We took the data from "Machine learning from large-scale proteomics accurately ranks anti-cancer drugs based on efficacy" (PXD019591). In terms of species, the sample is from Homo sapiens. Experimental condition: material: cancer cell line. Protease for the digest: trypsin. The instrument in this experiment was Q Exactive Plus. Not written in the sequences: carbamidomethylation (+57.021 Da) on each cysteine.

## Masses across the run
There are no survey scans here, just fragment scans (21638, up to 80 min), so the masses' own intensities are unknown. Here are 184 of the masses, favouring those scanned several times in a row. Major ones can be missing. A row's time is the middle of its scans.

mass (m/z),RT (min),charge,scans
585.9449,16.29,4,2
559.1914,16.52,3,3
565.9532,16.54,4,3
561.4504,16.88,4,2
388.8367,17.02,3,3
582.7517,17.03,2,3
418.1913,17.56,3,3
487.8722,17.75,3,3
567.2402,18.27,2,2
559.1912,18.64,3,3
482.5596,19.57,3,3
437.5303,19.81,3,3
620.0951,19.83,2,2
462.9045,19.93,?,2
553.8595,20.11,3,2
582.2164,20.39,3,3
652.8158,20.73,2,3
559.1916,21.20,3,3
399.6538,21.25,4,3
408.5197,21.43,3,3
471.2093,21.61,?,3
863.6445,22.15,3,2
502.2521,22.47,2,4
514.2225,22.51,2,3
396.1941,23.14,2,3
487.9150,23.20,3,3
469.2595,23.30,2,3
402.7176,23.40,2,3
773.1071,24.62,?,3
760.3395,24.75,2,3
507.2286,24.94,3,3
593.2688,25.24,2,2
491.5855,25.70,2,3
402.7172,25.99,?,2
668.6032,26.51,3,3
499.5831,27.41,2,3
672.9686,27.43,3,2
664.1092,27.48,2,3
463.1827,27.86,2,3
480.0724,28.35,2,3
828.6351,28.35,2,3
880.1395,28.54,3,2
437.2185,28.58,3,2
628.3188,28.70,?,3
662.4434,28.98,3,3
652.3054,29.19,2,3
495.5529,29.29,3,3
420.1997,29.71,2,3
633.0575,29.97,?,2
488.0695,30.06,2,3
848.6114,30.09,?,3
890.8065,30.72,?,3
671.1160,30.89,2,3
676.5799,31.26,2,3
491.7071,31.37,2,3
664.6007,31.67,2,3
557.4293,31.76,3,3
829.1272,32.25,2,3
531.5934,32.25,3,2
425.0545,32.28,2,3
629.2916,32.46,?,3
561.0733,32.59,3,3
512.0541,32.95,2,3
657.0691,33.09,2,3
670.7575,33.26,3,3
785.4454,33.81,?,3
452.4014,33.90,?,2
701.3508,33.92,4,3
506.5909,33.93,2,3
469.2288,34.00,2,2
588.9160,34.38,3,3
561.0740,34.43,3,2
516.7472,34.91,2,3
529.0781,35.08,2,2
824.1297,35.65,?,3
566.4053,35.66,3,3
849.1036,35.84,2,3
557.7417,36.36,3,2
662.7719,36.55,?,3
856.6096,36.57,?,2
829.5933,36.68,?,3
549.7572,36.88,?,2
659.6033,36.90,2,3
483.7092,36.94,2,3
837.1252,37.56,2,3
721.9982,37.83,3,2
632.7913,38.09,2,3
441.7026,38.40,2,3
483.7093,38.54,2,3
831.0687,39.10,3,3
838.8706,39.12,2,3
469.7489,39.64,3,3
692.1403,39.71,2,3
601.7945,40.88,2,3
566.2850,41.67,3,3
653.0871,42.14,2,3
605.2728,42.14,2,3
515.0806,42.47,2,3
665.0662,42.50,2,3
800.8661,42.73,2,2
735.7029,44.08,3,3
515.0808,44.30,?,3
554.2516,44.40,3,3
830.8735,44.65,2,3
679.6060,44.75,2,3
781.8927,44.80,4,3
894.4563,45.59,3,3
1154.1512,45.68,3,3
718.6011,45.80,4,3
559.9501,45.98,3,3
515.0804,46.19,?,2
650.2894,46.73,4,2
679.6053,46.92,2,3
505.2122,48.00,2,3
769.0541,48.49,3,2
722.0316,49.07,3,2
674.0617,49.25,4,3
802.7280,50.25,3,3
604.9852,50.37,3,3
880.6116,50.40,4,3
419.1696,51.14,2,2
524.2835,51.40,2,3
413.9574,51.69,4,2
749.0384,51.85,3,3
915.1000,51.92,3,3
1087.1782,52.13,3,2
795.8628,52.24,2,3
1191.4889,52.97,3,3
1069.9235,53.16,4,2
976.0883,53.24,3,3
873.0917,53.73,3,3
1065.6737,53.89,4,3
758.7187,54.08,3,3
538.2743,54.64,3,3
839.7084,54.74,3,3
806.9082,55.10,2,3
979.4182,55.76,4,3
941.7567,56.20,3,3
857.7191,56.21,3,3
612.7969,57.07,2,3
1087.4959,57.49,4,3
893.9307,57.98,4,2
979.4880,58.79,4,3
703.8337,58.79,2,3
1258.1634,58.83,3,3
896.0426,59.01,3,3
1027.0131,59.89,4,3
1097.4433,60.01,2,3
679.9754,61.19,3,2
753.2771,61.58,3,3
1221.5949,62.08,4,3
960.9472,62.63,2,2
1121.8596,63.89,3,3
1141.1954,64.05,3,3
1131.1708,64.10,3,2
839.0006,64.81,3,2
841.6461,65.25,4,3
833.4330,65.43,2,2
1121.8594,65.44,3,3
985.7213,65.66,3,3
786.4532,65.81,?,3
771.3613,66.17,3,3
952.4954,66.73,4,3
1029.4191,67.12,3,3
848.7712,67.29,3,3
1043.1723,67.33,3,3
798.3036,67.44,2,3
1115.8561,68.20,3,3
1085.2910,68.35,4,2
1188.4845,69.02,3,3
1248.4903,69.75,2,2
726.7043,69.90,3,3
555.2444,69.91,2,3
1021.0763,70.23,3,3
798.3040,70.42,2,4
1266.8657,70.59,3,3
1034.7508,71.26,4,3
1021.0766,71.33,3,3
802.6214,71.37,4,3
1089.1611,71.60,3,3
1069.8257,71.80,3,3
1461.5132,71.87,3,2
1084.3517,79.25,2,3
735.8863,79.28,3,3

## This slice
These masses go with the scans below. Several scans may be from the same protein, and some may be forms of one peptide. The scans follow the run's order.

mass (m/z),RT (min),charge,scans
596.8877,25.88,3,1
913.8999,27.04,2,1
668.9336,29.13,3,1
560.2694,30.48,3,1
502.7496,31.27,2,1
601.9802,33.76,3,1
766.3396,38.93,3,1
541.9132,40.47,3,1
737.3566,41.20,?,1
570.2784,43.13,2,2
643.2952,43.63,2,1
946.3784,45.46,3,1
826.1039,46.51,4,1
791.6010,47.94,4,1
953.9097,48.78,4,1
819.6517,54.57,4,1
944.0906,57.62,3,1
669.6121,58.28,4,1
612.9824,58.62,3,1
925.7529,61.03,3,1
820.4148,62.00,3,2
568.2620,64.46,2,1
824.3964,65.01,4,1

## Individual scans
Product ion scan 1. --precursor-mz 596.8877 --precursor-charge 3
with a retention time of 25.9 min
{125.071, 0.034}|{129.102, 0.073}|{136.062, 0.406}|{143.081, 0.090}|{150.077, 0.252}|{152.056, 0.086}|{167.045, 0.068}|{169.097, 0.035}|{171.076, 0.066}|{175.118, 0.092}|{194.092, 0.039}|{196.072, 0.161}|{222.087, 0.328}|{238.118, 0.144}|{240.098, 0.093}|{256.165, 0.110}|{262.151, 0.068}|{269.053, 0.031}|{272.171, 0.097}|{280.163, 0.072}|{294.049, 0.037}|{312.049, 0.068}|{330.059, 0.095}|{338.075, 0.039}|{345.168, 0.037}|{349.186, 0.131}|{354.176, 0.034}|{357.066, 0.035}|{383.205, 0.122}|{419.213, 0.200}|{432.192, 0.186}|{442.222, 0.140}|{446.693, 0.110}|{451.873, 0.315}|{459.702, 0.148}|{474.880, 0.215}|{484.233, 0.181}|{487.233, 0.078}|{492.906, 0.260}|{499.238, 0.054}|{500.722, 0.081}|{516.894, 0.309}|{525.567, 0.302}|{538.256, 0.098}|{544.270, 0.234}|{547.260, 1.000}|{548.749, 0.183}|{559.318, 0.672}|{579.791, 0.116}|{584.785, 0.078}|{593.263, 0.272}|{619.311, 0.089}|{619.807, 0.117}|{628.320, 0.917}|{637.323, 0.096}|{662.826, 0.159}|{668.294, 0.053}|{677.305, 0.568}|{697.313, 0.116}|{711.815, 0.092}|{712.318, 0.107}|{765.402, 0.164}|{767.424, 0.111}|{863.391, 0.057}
Annotated peaks:
175.118: y(1)
262.151: y(2)
349.186: y(3)
559.318: y(5)
280.163: y(5)++
432.192: y(7)++
500.722: y(8)++
593.263: y(10)++
677.305: y(12)++
451.873: y(12)+++
269.053: b(2)
765.402: y(7)-H3PO4
383.205: y(7)-H3PO4++
544.270: y(10)-H3PO4++
579.791: y(11)-H3PO4++
628.320: y(12)-H3PO4++
668.294: y(12)-H2O++
711.815: y(13)-H3PO4++
171.076: b(2)-H3PO4
338.075: b(3)-H3PO4
354.176: internal PAGQ
712.318: y(13)-H3PO4++ isotope
Call: S[Phospho]TS[Phospho]PAGQHHS[Phospho]PISSR [0.85]; or ST[Phospho]S[Phospho]PAGQHHS[Phospho]PISSR [0.15]
Source protein: Zinc finger CCCH domain-containing protein 13 (ZC3H13, Q5T200)

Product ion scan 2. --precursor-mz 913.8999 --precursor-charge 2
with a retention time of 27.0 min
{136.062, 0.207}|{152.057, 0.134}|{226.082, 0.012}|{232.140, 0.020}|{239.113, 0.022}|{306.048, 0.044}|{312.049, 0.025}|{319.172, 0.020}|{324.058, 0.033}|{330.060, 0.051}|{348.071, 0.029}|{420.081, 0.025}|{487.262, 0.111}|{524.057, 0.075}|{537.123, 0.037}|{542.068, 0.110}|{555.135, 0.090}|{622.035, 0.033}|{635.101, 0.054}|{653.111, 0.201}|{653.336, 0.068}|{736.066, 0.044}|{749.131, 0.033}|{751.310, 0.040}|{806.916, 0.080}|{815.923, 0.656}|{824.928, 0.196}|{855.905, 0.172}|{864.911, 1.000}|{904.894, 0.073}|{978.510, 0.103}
Annotated peaks:
232.140: y(2)
319.172: y(3)
487.262: y(5)
751.310: y(7)
239.113: b(2)
653.336: y(7)-H3PO4
978.510: b(10)-H3PO4
864.911: precursor-H3PO4++
904.894: precursor-H2O++
Call: THTTALAGRS[Phospho]PS[Phospho]PASGR [0.70]; or THT[Phospho]TALAGRSPS[Phospho]PASGR [0.10]; or THTT[Phospho]ALAGRSPS[Phospho]PASGR [0.05]
Source protein: Serine/arginine repetitive matrix protein 2 (SRRM2, Q9UQ35)

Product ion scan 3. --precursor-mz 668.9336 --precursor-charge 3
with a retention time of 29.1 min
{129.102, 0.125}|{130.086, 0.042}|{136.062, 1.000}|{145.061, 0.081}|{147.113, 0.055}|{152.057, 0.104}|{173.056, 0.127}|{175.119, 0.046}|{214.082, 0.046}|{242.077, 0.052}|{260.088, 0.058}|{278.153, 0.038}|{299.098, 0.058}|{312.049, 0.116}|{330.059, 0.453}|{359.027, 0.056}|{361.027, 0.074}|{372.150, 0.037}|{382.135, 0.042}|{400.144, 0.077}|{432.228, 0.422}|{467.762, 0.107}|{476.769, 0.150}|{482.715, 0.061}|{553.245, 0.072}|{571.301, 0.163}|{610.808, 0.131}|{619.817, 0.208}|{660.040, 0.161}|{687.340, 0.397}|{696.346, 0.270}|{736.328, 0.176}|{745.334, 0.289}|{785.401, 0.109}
Annotated peaks:
147.113: y(1)
278.153: y(2)
432.228: y(4)
173.056: b(2)
260.088: b(3)
129.102: y(1)-H2O
130.086: y(1)-NH3
745.334: y(14)-H3PO4++
242.077: b(3)-H2O
299.098: b(4)-H2O
400.144: b(5)-H2O
482.715: b(10)-H3PO4++
145.061: a(2)
Call: DGSGTPSRHS[Phospho]LSGSS[Phospho]PGMK [0.30]; or DGSGTPS[Phospho]RHSLSGSS[Phospho]PGMK [0.20]; or DGSGTPSRHS[Phospho]LS[Phospho]GSSPGMK [0.10]; or DGSGTPS[Phospho]RHSLS[Phospho]GSSPGMK [0.10]
Source protein: Serine/arginine repetitive matrix protein 2 (SRRM2, Q9UQ35), if the peptide is right

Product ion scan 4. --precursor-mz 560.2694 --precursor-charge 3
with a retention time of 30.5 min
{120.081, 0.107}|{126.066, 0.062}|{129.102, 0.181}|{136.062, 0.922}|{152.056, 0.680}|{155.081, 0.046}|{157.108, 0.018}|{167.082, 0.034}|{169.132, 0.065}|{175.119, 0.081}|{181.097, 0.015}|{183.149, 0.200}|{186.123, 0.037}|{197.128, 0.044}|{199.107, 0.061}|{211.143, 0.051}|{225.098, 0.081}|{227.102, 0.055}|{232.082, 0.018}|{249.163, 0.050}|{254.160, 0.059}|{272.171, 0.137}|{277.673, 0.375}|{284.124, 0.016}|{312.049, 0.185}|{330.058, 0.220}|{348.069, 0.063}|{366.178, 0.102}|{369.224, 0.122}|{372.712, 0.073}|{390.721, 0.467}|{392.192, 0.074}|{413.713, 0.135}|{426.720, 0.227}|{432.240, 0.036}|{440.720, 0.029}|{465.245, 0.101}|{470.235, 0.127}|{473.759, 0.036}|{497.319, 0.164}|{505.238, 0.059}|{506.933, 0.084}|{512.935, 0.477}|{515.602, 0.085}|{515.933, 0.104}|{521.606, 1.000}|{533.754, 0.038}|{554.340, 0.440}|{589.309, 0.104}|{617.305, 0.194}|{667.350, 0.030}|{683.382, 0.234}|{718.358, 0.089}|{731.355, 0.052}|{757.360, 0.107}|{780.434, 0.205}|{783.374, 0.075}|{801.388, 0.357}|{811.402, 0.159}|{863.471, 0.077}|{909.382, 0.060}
Annotated peaks:
175.119: y(1)
272.171: y(2)
497.319: y(4)
249.163: y(4)++
554.340: y(5)
277.673: y(5)++
683.382: y(6)
780.434: y(7)
390.721: y(7)++
254.160: b(2)
470.235: b(4)
617.305: b(5)
157.108: y(1)-H2O
863.471: y(8)-H3PO4
432.240: y(8)-H3PO4++
366.178: b(3)-NH3
801.388: b(7)-H3PO4
589.309: a(5)
284.124: internal PEG
120.081: imm. F
Call: RPESFTT[Phospho]PEGPKPR [0.99]
Source protein: Histone RNA hairpin-binding protein (SLBP, Q14493)

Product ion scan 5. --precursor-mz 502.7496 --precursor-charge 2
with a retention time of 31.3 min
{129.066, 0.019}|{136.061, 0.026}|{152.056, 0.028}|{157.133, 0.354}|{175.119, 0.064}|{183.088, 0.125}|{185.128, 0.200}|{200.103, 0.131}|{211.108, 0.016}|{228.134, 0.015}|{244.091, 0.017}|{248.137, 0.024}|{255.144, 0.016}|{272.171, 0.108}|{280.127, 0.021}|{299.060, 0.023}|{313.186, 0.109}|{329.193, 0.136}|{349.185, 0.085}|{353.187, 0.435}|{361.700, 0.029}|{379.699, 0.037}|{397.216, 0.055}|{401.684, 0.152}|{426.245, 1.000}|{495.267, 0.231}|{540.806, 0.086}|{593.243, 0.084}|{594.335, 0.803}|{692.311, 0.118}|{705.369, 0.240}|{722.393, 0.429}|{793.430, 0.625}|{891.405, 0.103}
Annotated peaks:
175.119: y(1)
272.171: y(2)
329.193: y(3)
426.245: y(4)
593.243: y(5)
692.311: y(6)
891.405: y(8)
185.128: b(2)
313.186: b(3)
255.144: y(2)-NH3
495.267: y(5)-H3PO4
248.137: y(5)-H3PO4++
594.335: y(6)-H3PO4
722.393: y(7)-H3PO4
361.700: y(7)-H3PO4++
401.684: y(7)-H2O++
793.430: y(8)-H3PO4
397.216: y(8)-H3PO4++
157.133: a(2)
200.103: internal AQ
228.134: internal QV
Call: IAQVS[Phospho]PGPR [0.99]
Source protein: Inner centromere protein (INCENP, Q9NQS7)

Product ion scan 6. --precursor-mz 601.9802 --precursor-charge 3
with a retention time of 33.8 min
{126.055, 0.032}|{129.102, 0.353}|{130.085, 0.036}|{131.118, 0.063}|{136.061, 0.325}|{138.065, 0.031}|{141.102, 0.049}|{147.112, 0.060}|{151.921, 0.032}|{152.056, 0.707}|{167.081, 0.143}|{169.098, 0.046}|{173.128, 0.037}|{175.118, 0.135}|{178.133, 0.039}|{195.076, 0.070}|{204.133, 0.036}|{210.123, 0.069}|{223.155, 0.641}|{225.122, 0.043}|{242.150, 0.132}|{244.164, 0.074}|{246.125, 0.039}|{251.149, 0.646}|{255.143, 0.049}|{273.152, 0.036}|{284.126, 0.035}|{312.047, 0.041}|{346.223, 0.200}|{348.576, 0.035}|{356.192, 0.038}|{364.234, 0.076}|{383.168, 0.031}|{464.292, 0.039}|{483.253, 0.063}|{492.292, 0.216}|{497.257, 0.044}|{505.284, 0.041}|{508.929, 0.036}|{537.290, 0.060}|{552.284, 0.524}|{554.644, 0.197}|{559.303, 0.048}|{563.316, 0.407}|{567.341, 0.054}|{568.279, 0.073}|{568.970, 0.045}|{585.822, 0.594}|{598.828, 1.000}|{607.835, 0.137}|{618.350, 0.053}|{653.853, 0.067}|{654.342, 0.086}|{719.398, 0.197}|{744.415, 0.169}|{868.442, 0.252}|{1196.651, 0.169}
Annotated peaks:
147.112: y(1)
204.133: y(2)
251.149: b(2)
364.234: b(3)
492.292: b(4)
618.350: b(11)++
129.102: y(1)-H2O
130.085: y(1)-NH3
273.152: y(3)-H2O
559.303: y(11)-H3PO4++
607.835: y(12)-H3PO4++
346.223: b(3)-H2O
223.155: a(2)
Call: HLLQPPPRPAQPT[Phospho]SGK [0.50]; or HLLQPPPRPAQPTS[Phospho]GK [0.40]
Source protein: Integrator complex subunit 9 (INTS9, Q9NV88)

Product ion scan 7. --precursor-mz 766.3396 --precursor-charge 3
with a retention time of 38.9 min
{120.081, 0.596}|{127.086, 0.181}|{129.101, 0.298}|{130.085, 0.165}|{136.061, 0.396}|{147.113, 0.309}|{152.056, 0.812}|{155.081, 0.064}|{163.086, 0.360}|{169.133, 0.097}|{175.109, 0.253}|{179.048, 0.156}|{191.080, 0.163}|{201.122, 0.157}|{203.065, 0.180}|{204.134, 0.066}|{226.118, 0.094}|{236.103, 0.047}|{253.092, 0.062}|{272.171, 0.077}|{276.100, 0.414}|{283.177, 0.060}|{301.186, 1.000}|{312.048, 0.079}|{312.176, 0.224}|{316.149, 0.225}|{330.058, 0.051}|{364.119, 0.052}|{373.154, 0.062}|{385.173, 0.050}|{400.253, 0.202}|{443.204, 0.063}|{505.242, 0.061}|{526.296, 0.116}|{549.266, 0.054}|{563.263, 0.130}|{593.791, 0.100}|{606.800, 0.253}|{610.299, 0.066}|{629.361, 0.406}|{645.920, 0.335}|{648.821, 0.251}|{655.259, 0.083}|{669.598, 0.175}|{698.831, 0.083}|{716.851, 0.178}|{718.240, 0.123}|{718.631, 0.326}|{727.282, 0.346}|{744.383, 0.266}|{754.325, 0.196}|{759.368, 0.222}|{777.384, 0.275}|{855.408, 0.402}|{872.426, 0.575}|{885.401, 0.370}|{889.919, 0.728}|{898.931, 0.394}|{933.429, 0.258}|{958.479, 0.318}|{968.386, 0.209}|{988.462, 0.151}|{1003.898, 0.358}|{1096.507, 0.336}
Annotated peaks:
312.176: y(2)
872.426: y(8)
505.242: y(9)++
1096.507: y(10)
648.821: y(12)++
777.384: y(15)++
203.065: b(2)
316.149: b(3)
898.931: y(18)-H3PO4++
385.173: b(4)-H2O
Call: SDLSSSS[Phospho]GSLSLSHGSSSLEHR [0.50]; or SDLSSS[Phospho]SGSLSLSHGSSSLEHR [0.35]
Source protein: Rho guanine nucleotide exchange factor 10 (ARHGEF10, O15013)

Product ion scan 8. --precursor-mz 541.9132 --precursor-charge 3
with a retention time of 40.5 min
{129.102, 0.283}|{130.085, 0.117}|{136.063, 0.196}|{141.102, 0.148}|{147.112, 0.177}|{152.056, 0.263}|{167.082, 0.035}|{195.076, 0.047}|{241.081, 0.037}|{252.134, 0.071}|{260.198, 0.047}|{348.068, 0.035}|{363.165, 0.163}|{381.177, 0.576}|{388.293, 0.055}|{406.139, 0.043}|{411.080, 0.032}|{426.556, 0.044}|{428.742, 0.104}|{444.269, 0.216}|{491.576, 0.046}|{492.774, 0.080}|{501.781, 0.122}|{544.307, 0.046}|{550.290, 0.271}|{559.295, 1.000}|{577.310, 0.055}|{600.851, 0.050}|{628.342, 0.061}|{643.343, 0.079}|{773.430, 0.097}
Annotated peaks:
147.112: y(1)
260.198: y(2)
388.293: y(3)
444.269: y(7)++
501.781: y(8)++
559.295: y(9)++
241.081: b(2)
129.102: y(1)-H2O
130.085: y(1)-NH3
492.774: y(8)-H2O++
550.290: y(9)-H2O++
643.343: y(11)-H3PO4++
Call: [Gln->pyro-Glu]-QES[Phospho]VDDLDRDKLK [0.99]
Source protein: Microtubule-associated serine/threonine-protein kinase 4 (MAST4, O15021)

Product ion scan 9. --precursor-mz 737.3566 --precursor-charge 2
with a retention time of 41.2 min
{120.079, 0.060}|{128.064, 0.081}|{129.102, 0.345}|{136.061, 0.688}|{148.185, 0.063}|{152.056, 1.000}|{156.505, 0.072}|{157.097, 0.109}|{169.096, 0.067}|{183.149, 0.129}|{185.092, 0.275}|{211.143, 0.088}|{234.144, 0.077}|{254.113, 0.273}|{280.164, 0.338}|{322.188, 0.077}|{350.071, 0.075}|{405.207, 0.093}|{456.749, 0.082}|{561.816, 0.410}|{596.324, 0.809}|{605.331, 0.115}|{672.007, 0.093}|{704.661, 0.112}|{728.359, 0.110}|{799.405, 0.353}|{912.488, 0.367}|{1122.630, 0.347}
Annotated peaks:
234.144: y(2)
405.207: y(4)
605.331: y(6)
799.405: y(8)
912.488: y(9)
456.749: y(9)++
1122.630: y(11)
561.816: y(11)++
185.092: b(2)
129.102: y(1)-H2O
596.324: y(12)-H3PO4++
254.113: b(3)-H3PO4
157.097: a(2)
728.359: precursor-H2O++
183.149: internal PL-CO
211.143: internal PL
Call: SPS[Phospho]PLLGHSLGNSK [0.99]
Source protein: Microtubule-associated serine/threonine-protein kinase 4 (MAST4, O15021)

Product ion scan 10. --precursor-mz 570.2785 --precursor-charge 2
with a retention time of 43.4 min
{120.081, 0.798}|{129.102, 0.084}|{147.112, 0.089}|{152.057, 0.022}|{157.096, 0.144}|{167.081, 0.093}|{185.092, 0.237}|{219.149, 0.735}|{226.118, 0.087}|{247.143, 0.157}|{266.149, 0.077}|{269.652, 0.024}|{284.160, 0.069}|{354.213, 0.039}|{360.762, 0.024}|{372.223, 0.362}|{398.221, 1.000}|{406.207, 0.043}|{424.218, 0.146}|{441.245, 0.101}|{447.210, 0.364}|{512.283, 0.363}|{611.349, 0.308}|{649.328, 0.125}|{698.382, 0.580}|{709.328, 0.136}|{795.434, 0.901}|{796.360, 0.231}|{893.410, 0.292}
Annotated peaks:
147.112: y(1)
372.223: y(3)
709.328: y(6)
796.360: y(7)
893.410: y(8)
447.210: y(8)++
247.143: b(2)
129.102: y(1)-H2O
354.213: y(3)-H2O
441.245: y(4)-H3PO4
611.349: y(6)-H3PO4
698.382: y(7)-H3PO4
795.434: y(8)-H3PO4
398.221: y(8)-H3PO4++
512.283: b(5)-H2O
219.149: a(2)
157.096: internal PS-CO
167.081: internal PS-H2O
185.092: internal PS
226.118: internal PQ
266.149: internal PSV-H2O
284.160: internal PSV
120.081: imm. F
Call: VFPSVAS[Phospho]PQK [0.99]
Source protein: Hemogen (HEMGN, Q9BXL5)

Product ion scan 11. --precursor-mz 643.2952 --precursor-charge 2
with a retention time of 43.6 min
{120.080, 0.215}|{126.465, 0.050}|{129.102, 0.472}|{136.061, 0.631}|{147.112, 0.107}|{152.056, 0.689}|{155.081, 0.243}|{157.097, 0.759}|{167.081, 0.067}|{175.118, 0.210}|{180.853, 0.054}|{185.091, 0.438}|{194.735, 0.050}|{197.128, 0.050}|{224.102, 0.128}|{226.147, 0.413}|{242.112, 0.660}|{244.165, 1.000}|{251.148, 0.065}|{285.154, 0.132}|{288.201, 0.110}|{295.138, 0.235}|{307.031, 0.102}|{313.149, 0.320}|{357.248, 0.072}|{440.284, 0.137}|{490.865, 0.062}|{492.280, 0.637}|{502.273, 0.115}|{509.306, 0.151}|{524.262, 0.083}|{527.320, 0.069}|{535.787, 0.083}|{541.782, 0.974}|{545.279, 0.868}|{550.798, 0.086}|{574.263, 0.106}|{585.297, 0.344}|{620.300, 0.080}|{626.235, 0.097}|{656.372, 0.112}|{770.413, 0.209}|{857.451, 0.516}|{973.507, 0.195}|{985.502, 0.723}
Annotated peaks:
147.112: y(1)
244.165: y(2)
357.248: y(3)
185.091: b(2)
242.112: b(3)
313.149: b(4)
129.102: y(1)-H2O
440.284: y(4)-H3PO4
527.320: y(5)-H3PO4
167.081: b(2)-H2O
224.102: b(3)-H2O
295.138: b(4)-H2O
157.097: a(2)
285.154: a(4)
574.263: internal PGASNF
120.080: imm. F
Call: SPGASNFST[Phospho]LPK [0.65]; or SPGASNFS[Phospho]TLPK [0.20]; or SPGAS[Phospho]NFSTLPK [0.10]
Source protein: Ubiquitin carboxyl-terminal hydrolase 15 (USP15, Q9Y4E8)

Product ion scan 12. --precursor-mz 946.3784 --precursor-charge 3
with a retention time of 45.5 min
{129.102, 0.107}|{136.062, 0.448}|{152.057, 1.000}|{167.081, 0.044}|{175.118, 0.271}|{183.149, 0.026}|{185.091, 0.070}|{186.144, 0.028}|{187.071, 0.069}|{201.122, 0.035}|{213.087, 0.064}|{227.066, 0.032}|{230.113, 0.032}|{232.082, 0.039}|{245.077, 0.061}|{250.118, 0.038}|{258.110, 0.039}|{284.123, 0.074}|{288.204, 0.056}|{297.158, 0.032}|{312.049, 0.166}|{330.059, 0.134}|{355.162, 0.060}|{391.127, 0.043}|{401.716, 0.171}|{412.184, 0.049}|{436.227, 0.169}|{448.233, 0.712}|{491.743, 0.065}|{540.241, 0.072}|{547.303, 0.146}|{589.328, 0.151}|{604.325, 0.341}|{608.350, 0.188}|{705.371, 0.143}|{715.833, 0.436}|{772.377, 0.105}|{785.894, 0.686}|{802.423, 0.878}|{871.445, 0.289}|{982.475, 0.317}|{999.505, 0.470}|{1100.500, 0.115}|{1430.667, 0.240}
Annotated peaks:
175.118: y(1)
288.204: y(2)
448.233: y(3)
547.303: y(4)
604.325: y(5)
705.371: y(6)
802.423: y(7)
401.716: y(7)++
391.127: b(4)
871.445: y(8)-H3PO4
436.227: y(8)-H3PO4++
999.505: y(9)-H3PO4
540.241: y(9)-H2O++
187.071: internal GE
227.066: internal DE-H2O
245.077: internal DE
Call: MGSDGESDQASGTSSDEVQS[Phospho]PTGVCLR [0.90]
Source protein: Cyclin-dependent kinase 17 (CDK17, Q00537)

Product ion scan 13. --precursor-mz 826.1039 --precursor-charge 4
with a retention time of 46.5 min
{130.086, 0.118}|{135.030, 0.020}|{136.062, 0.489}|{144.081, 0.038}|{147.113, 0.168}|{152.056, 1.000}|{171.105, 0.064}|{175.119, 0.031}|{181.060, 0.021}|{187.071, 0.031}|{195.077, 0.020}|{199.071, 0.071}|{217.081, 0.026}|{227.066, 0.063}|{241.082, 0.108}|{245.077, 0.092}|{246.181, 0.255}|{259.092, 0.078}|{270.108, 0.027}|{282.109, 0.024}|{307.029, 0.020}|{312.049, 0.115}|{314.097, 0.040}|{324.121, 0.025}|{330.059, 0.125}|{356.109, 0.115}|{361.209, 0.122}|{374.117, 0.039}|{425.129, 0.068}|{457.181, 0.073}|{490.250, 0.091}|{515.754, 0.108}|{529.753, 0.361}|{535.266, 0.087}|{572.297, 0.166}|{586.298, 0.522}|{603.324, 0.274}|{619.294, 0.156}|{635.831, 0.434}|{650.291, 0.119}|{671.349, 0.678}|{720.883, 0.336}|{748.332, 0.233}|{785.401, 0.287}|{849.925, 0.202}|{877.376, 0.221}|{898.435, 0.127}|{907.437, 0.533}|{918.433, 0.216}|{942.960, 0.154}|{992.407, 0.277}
Annotated peaks: no ion series assigned
Call: no confident match

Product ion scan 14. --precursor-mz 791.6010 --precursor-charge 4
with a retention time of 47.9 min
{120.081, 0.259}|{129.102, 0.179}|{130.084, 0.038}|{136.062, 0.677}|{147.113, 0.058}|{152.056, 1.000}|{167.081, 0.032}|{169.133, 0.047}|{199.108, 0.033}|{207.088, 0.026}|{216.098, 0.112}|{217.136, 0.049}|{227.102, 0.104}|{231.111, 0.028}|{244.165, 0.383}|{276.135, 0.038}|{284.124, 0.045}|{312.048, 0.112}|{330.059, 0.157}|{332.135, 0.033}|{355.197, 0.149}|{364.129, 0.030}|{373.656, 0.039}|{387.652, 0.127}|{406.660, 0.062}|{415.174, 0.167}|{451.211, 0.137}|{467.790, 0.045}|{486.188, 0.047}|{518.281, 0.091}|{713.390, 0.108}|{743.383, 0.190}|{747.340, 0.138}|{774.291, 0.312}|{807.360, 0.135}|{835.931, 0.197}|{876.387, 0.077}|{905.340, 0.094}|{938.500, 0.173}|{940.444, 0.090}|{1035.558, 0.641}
Annotated peaks: no ion series assigned
Call: none found

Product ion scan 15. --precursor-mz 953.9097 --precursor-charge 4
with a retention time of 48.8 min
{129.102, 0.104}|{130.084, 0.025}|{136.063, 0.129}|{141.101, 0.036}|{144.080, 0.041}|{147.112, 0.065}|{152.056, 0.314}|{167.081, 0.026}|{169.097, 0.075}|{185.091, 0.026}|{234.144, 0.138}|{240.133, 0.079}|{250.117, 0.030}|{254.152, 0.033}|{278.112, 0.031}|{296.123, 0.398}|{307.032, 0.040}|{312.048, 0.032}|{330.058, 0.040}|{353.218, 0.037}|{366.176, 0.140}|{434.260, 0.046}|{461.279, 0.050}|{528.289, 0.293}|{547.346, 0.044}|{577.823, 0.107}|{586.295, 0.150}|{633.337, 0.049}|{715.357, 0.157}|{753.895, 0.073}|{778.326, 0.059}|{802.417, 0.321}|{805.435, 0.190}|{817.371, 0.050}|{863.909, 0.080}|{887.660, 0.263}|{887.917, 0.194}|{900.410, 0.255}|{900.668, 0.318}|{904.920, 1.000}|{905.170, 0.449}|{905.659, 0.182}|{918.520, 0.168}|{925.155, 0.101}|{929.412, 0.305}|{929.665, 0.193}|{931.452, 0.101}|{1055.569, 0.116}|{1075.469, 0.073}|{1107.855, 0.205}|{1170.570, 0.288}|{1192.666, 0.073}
Annotated peaks:
147.112: y(1)
234.144: y(2)
434.260: y(4)
547.346: y(5)
805.435: y(7)
918.520: y(8)
1055.569: y(9)
528.289: y(9)++
577.823: y(10)++
129.102: y(1)-H2O
130.084: y(1)-NH3
633.337: y(11)-H2O++
167.081: b(2)-H3PO4
296.123: b(3)-H3PO4
1075.469: b(19)-H3PO4++
929.412: precursor-H3PO4++++
366.176: internal EVH
929.665: precursor-H3PO4++++ isotope
Call: S[Phospho]PEGEQEDRPGLHAYEKEDS[Phospho]DEVHLEELSLSK [0.80]; or S[Phospho]PEGEQEDRPGLHAY[Phospho]EKEDSDEVHLEELSLSK [0.10]
Source protein: Lymphocyte-specific protein 1 (LSP1, P33241)

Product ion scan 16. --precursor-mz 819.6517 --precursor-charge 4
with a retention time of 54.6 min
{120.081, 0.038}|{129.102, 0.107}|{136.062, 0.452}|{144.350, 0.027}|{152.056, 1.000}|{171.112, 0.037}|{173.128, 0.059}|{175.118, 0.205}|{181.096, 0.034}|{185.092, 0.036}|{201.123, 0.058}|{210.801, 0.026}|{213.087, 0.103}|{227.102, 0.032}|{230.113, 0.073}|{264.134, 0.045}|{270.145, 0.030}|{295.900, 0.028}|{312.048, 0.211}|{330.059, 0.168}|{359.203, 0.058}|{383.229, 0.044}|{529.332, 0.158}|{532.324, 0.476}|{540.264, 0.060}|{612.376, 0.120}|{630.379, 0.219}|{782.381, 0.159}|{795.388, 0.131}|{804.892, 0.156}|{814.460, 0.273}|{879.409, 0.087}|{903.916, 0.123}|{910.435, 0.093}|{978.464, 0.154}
Annotated peaks:
175.118: y(1)
532.324: y(4)
529.332: b(5)
630.379: b(6)
814.460: b(8)
612.376: b(6)-H2O
540.264: internal PDLVD
120.081: imm. F
Call: KTVSLTPSPTTQVETPDLVDHDNTS[Phospho]PLFR [0.40]; or KTVSLTPSPTTQVET[Phospho]PDLVDHDNTSPLFR [0.10]
Source protein: Tyrosine-protein phosphatase non-receptor type 12 (PTPN12, Q05209), if the peptide is right

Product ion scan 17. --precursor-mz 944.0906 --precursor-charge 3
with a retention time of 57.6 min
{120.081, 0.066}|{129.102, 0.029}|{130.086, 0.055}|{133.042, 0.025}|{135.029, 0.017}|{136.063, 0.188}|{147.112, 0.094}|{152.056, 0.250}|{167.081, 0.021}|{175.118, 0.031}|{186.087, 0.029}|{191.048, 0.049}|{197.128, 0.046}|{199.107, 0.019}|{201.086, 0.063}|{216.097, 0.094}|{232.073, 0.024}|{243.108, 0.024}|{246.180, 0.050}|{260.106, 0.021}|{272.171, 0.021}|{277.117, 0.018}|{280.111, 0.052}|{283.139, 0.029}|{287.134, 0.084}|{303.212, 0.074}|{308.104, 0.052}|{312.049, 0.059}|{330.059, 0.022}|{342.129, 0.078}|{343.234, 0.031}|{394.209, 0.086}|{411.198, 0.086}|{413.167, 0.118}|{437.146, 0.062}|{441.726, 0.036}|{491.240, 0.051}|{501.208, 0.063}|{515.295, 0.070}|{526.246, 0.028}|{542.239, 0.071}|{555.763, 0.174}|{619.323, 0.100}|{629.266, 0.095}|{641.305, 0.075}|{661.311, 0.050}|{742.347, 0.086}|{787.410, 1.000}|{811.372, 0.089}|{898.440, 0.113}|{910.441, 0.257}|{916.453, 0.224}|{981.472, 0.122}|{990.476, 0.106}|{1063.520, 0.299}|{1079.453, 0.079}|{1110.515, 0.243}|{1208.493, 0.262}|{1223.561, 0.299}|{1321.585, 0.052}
Annotated peaks:
147.112: y(1)
246.180: y(2)
619.323: y(5)
787.410: y(7)
394.209: y(7)++
916.453: y(8)
1063.520: y(9)
1223.561: y(10)
501.208: b(4)
629.266: b(5)
742.347: b(6)
1079.453: b(9)
1208.493: b(10)
1321.585: b(11)
129.102: y(1)-H2O
130.086: y(1)-NH3
898.440: y(8)-H2O
811.372: b(7)-H3PO4
910.441: b(8)-H3PO4
981.472: b(9)-H3PO4
491.240: b(9)-H3PO4++
1110.515: b(10)-H3PO4
555.763: b(10)-H3PO4++
186.087: internal NA
201.086: internal AE
216.097: internal TN
232.073: internal AC
243.108: internal NQ
260.106: internal QM
277.117: internal FE
280.111: internal CF-CO
283.139: internal PAN
287.134: internal TNA
308.104: internal CF
411.198: internal PANQ
437.146: internal CFE
542.239: internal PANQM
641.305: internal PANQMV
120.081: imm. F
133.042: imm. C(cam)
Call: AYHEQLS[Phospho]VAEITNACFEPANQMVK [0.99]
Source protein: Tubulin alpha-1B chain (TUBA1B, P68363) (or a close relative)

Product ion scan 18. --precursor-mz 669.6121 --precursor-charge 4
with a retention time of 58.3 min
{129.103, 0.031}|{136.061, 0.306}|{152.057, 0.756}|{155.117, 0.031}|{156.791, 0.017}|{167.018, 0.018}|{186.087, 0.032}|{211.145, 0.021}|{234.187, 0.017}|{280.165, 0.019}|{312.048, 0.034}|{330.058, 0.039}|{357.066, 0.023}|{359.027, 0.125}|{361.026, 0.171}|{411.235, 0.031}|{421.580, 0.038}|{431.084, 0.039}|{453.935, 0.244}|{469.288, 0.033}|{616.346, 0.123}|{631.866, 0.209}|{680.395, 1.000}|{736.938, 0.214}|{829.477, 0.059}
Annotated peaks:
469.288: y(9)++
631.866: y(12)++
421.580: y(12)+++
680.395: y(13)++
453.935: y(13)+++
736.938: y(14)++
829.477: y(16)++
129.103: y(1)-H2O
280.165: b(3)-H3PO4
186.087: internal GQ
211.145: internal LP
Call: S[Phospho]LPLGVEELGQLPPVEGPGGRPLRK [0.90]
Source protein: Regulator of G-protein signaling 14 (RGS14, O43566)

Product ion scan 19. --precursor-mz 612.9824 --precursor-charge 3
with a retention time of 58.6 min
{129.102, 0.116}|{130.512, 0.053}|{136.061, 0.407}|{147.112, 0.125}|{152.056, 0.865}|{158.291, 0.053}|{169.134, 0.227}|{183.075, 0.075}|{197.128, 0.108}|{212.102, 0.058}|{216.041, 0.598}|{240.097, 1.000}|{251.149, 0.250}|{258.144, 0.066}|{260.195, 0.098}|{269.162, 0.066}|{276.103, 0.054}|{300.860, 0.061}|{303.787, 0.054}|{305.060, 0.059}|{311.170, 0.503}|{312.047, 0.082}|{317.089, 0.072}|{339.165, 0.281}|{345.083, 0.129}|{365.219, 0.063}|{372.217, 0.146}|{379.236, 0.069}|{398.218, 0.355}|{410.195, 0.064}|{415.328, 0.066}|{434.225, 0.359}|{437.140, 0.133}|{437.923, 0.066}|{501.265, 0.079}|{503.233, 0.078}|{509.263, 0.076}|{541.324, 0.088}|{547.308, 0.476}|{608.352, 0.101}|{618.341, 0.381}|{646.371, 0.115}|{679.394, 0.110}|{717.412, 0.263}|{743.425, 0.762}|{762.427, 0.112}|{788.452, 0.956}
Annotated peaks:
147.112: y(1)
434.225: y(4)
547.308: y(5)
646.371: y(6)
743.425: y(7)
372.217: y(7)++
251.149: b(2)
398.218: b(3)
608.352: b(5)
679.394: b(6)
129.102: y(1)-H2O
258.144: y(2)-H2O
762.427: b(7)-H3PO4
503.233: b(8)-H2O++
Call: IHFPLAT[Phospho]YAPVISAEK [0.60]; or IHFPLATY[Phospho]APVISAEK [0.40]
Source protein: Tubulin alpha-1B chain (TUBA1B, P68363) (or a close relative)

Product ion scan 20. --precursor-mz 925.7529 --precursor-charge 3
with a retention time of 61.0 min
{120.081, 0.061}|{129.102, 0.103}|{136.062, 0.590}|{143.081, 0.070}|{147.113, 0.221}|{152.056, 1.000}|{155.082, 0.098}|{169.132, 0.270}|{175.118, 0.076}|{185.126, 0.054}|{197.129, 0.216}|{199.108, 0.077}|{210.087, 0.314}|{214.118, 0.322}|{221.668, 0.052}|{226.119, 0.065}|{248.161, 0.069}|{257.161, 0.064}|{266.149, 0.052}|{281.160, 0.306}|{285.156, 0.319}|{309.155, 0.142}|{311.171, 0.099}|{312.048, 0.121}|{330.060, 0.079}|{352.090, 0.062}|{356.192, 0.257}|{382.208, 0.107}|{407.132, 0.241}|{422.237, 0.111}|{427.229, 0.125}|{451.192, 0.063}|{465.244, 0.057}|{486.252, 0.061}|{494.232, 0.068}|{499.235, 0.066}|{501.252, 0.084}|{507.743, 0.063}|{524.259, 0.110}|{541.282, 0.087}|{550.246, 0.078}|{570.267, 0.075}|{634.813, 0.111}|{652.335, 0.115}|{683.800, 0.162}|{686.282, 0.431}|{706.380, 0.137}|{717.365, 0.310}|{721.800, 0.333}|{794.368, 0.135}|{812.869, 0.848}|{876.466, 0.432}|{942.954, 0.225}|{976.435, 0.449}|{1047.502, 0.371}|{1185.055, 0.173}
Annotated peaks:
147.113: y(1)
248.161: y(2)
706.380: y(6)
550.246: y(9)++
143.081: b(2)
214.118: b(3)
285.156: b(4)
356.192: b(5)
427.229: b(6)
129.102: y(1)-H2O
501.252: y(9)-H3PO4++
683.800: y(12)-H3PO4++
652.335: b(9)-H2O
257.161: a(4)
Call: AAAAAAAATMALAAPSS[Phospho]PTPES[Phospho]PTM[Oxidation]LTK [0.55]; or AAAAAAAATMALAAPSSPT[Phospho]PES[Phospho]PTM[Oxidation]LTK [0.25]
Source protein: Inner centromere protein (INCENP, Q9NQS7), if the peptide is right

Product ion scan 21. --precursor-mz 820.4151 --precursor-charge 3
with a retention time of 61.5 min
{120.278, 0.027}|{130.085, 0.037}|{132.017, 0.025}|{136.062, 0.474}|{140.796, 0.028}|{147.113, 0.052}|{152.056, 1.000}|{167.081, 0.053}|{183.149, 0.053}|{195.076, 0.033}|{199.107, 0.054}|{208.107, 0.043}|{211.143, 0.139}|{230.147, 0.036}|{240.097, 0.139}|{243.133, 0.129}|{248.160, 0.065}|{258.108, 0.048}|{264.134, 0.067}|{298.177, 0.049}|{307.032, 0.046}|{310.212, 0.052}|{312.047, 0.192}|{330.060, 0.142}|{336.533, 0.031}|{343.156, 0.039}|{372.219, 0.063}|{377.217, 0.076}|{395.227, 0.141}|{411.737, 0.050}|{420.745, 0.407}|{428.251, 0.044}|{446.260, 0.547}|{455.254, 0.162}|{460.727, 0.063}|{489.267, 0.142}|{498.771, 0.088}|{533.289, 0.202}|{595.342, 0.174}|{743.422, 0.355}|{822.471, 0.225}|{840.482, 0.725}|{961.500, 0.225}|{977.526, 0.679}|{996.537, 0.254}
Annotated peaks:
147.113: y(1)
248.160: y(2)
446.260: y(4)
533.289: y(5)
743.422: y(7)
372.219: y(7)++
840.482: y(8)
420.745: y(8)++
199.107: b(2)
595.342: b(6)
130.085: y(1)-NH3
230.147: y(2)-H2O
428.251: y(4)-H2O
822.471: y(8)-H2O
411.737: y(8)-H2O++
455.254: y(9)-H3PO4++
996.537: y(10)-H3PO4
498.771: y(10)-H3PO4++
977.526: b(10)-H2O
183.149: internal PL-CO
211.143: internal PL
240.097: internal EQ-H2O
243.133: internal LE
258.108: internal EQ
298.177: internal SPL
310.212: internal PLV
395.227: internal PSPL
Call: TPSPLVLEGTIEQSS[Phospho]PPLSPTTK [0.80]; or TPSPLVLEGTIEQS[Phospho]SPPLSPTTK [0.05]
Source protein: Lymphocyte-specific protein 1 (LSP1, P33241)

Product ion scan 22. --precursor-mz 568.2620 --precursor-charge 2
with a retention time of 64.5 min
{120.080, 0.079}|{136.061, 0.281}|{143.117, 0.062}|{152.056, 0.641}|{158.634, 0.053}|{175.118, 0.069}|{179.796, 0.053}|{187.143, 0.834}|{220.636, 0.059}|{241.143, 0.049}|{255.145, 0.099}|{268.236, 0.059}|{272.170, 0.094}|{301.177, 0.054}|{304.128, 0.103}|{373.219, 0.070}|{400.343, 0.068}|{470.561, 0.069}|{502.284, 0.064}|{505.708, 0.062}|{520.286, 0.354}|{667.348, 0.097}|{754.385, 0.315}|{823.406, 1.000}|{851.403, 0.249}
Annotated peaks:
175.118: y(1)
272.170: y(2)
373.219: y(3)
520.286: y(4)
667.348: y(5)
754.385: y(6)
255.145: y(2)-NH3
823.406: y(7)-H3PO4
187.143: a(2)
120.080: imm. F
Call: TLS[Phospho]SFFTPR [0.95]
Source protein: DNA ligase 1 (LIG1, P18858)

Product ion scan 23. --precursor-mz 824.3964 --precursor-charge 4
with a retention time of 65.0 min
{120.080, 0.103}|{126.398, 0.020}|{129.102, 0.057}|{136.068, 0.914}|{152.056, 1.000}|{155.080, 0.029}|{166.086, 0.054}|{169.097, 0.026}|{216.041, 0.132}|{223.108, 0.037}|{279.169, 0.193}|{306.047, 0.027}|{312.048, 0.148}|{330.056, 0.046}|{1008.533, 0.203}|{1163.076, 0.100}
Annotated peaks:
166.086: y(1)
279.169: y(2)
1008.533: b(9)
1163.076: b(21)++
169.097: b(3)-H2O++
120.080: imm. F
Call: EKPKEEPGIPAILNESHPENDVYS[Phospho]YVLF [0.25]; or EKPKEEPGIPAILNESHPENDVYSY[Phospho]VLF [0.15]; or EKPKEEPGIPAILNESHPENDVY[Phospho]SYVLF [0.15]; or EKPKEEPGIPAILNES[Phospho]HPENDVYSYVLF [0.05]
Source protein: Hemogen (HEMGN, Q9BXL5), if the peptide is right

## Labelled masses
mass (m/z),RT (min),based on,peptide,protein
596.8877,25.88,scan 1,S[Phospho]TS[Phospho]PAGQHHS[Phospho]PISSR (site uncertain),ZC3H13
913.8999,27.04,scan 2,THTTALAGRS[Phospho]PS[Phospho]PASGR (site uncertain),SRRM2
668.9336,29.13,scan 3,DGSGTPSRHS[Phospho]LSGSS[Phospho]PGMK (only a guess),"SRRM2, if the peptide is right"
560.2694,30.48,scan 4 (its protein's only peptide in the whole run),RPESFTT[Phospho]PEGPKPR,SLBP (rests on one peptide)
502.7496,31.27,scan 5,IAQVS[Phospho]PGPR,INCENP
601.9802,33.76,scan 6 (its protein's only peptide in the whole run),HLLQPPPRPAQPT[Phospho]SGK (site uncertain),INTS9 (rests on one peptide)
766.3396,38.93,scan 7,SDLSSSS[Phospho]GSLSLSHGSSSLEHR (site uncertain),ARHGEF10
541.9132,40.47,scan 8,[Gln->pyro-Glu]-QES[Phospho]VDDLDRDKLK,MAST4
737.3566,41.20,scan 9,SPS[Phospho]PLLGHSLGNSK,MAST4
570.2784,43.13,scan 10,VFPSVAS[Phospho]PQK,HEMGN
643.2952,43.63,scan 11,SPGASNFST[Phospho]LPK (site uncertain),USP15
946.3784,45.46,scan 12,MGSDGESDQASGTSSDEVQS[Phospho]PTGVCLR,CDK17
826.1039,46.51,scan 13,not assigned,-
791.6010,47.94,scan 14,not assigned,-
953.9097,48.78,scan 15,S[Phospho]PEGEQEDRPGLHAYEKEDS[Phospho]DEVHLEELSLSK (site uncertain),LSP1
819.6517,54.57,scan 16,KTVSLTPSPTTQVETPDLVDHDNTS[Phospho]PLFR (only a guess),"PTPN12, if the peptide is right"
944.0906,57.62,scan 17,AYHEQLS[Phospho]VAEITNACFEPANQMVK,TUBA1B (or a close relative)
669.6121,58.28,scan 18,S[Phospho]LPLGVEELGQLPPVEGPGGRPLRK,RGS14
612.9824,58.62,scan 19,IHFPLAT[Phospho]YAPVISAEK (site uncertain),TUBA1B (or a close relative)
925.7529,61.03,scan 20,AAAAAAAATMALAAPSS[Phospho]PTPES[Phospho]PTM[Oxidation]LTK (uncertain),"INCENP, if the peptide is right"
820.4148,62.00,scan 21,TPSPLVLEGTIEQSS[Phospho]PPLSPTTK (site uncertain),LSP1
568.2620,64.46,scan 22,TLS[Phospho]SFFTPR,LIG1
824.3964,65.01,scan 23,EKPKEEPGIPAILNESHPENDVYS[Phospho]YVLF (only a guess),"HEMGN, if the peptide is right"

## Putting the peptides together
- Scans 8 and 9: 2 peptides of Microtubule-associated serine/threonine-protein kinase 4 (MAST4, O15021). These scans cover residues 1395-1408 and 1521-1533 of its 2623 residues.
- Scans 15 and 21: 2 peptides of Lymphocyte-specific protein 1 (LSP1, P33241). These scans cover residues 111-142 and 175-197 of its 339 residues.
- Scans 17 and 19: 2 peptides of Tubulin alpha-1B chain (TUBA1B, P68363). These scans cover residues 265-304 of its 451 residues. Each could also come from a close relative.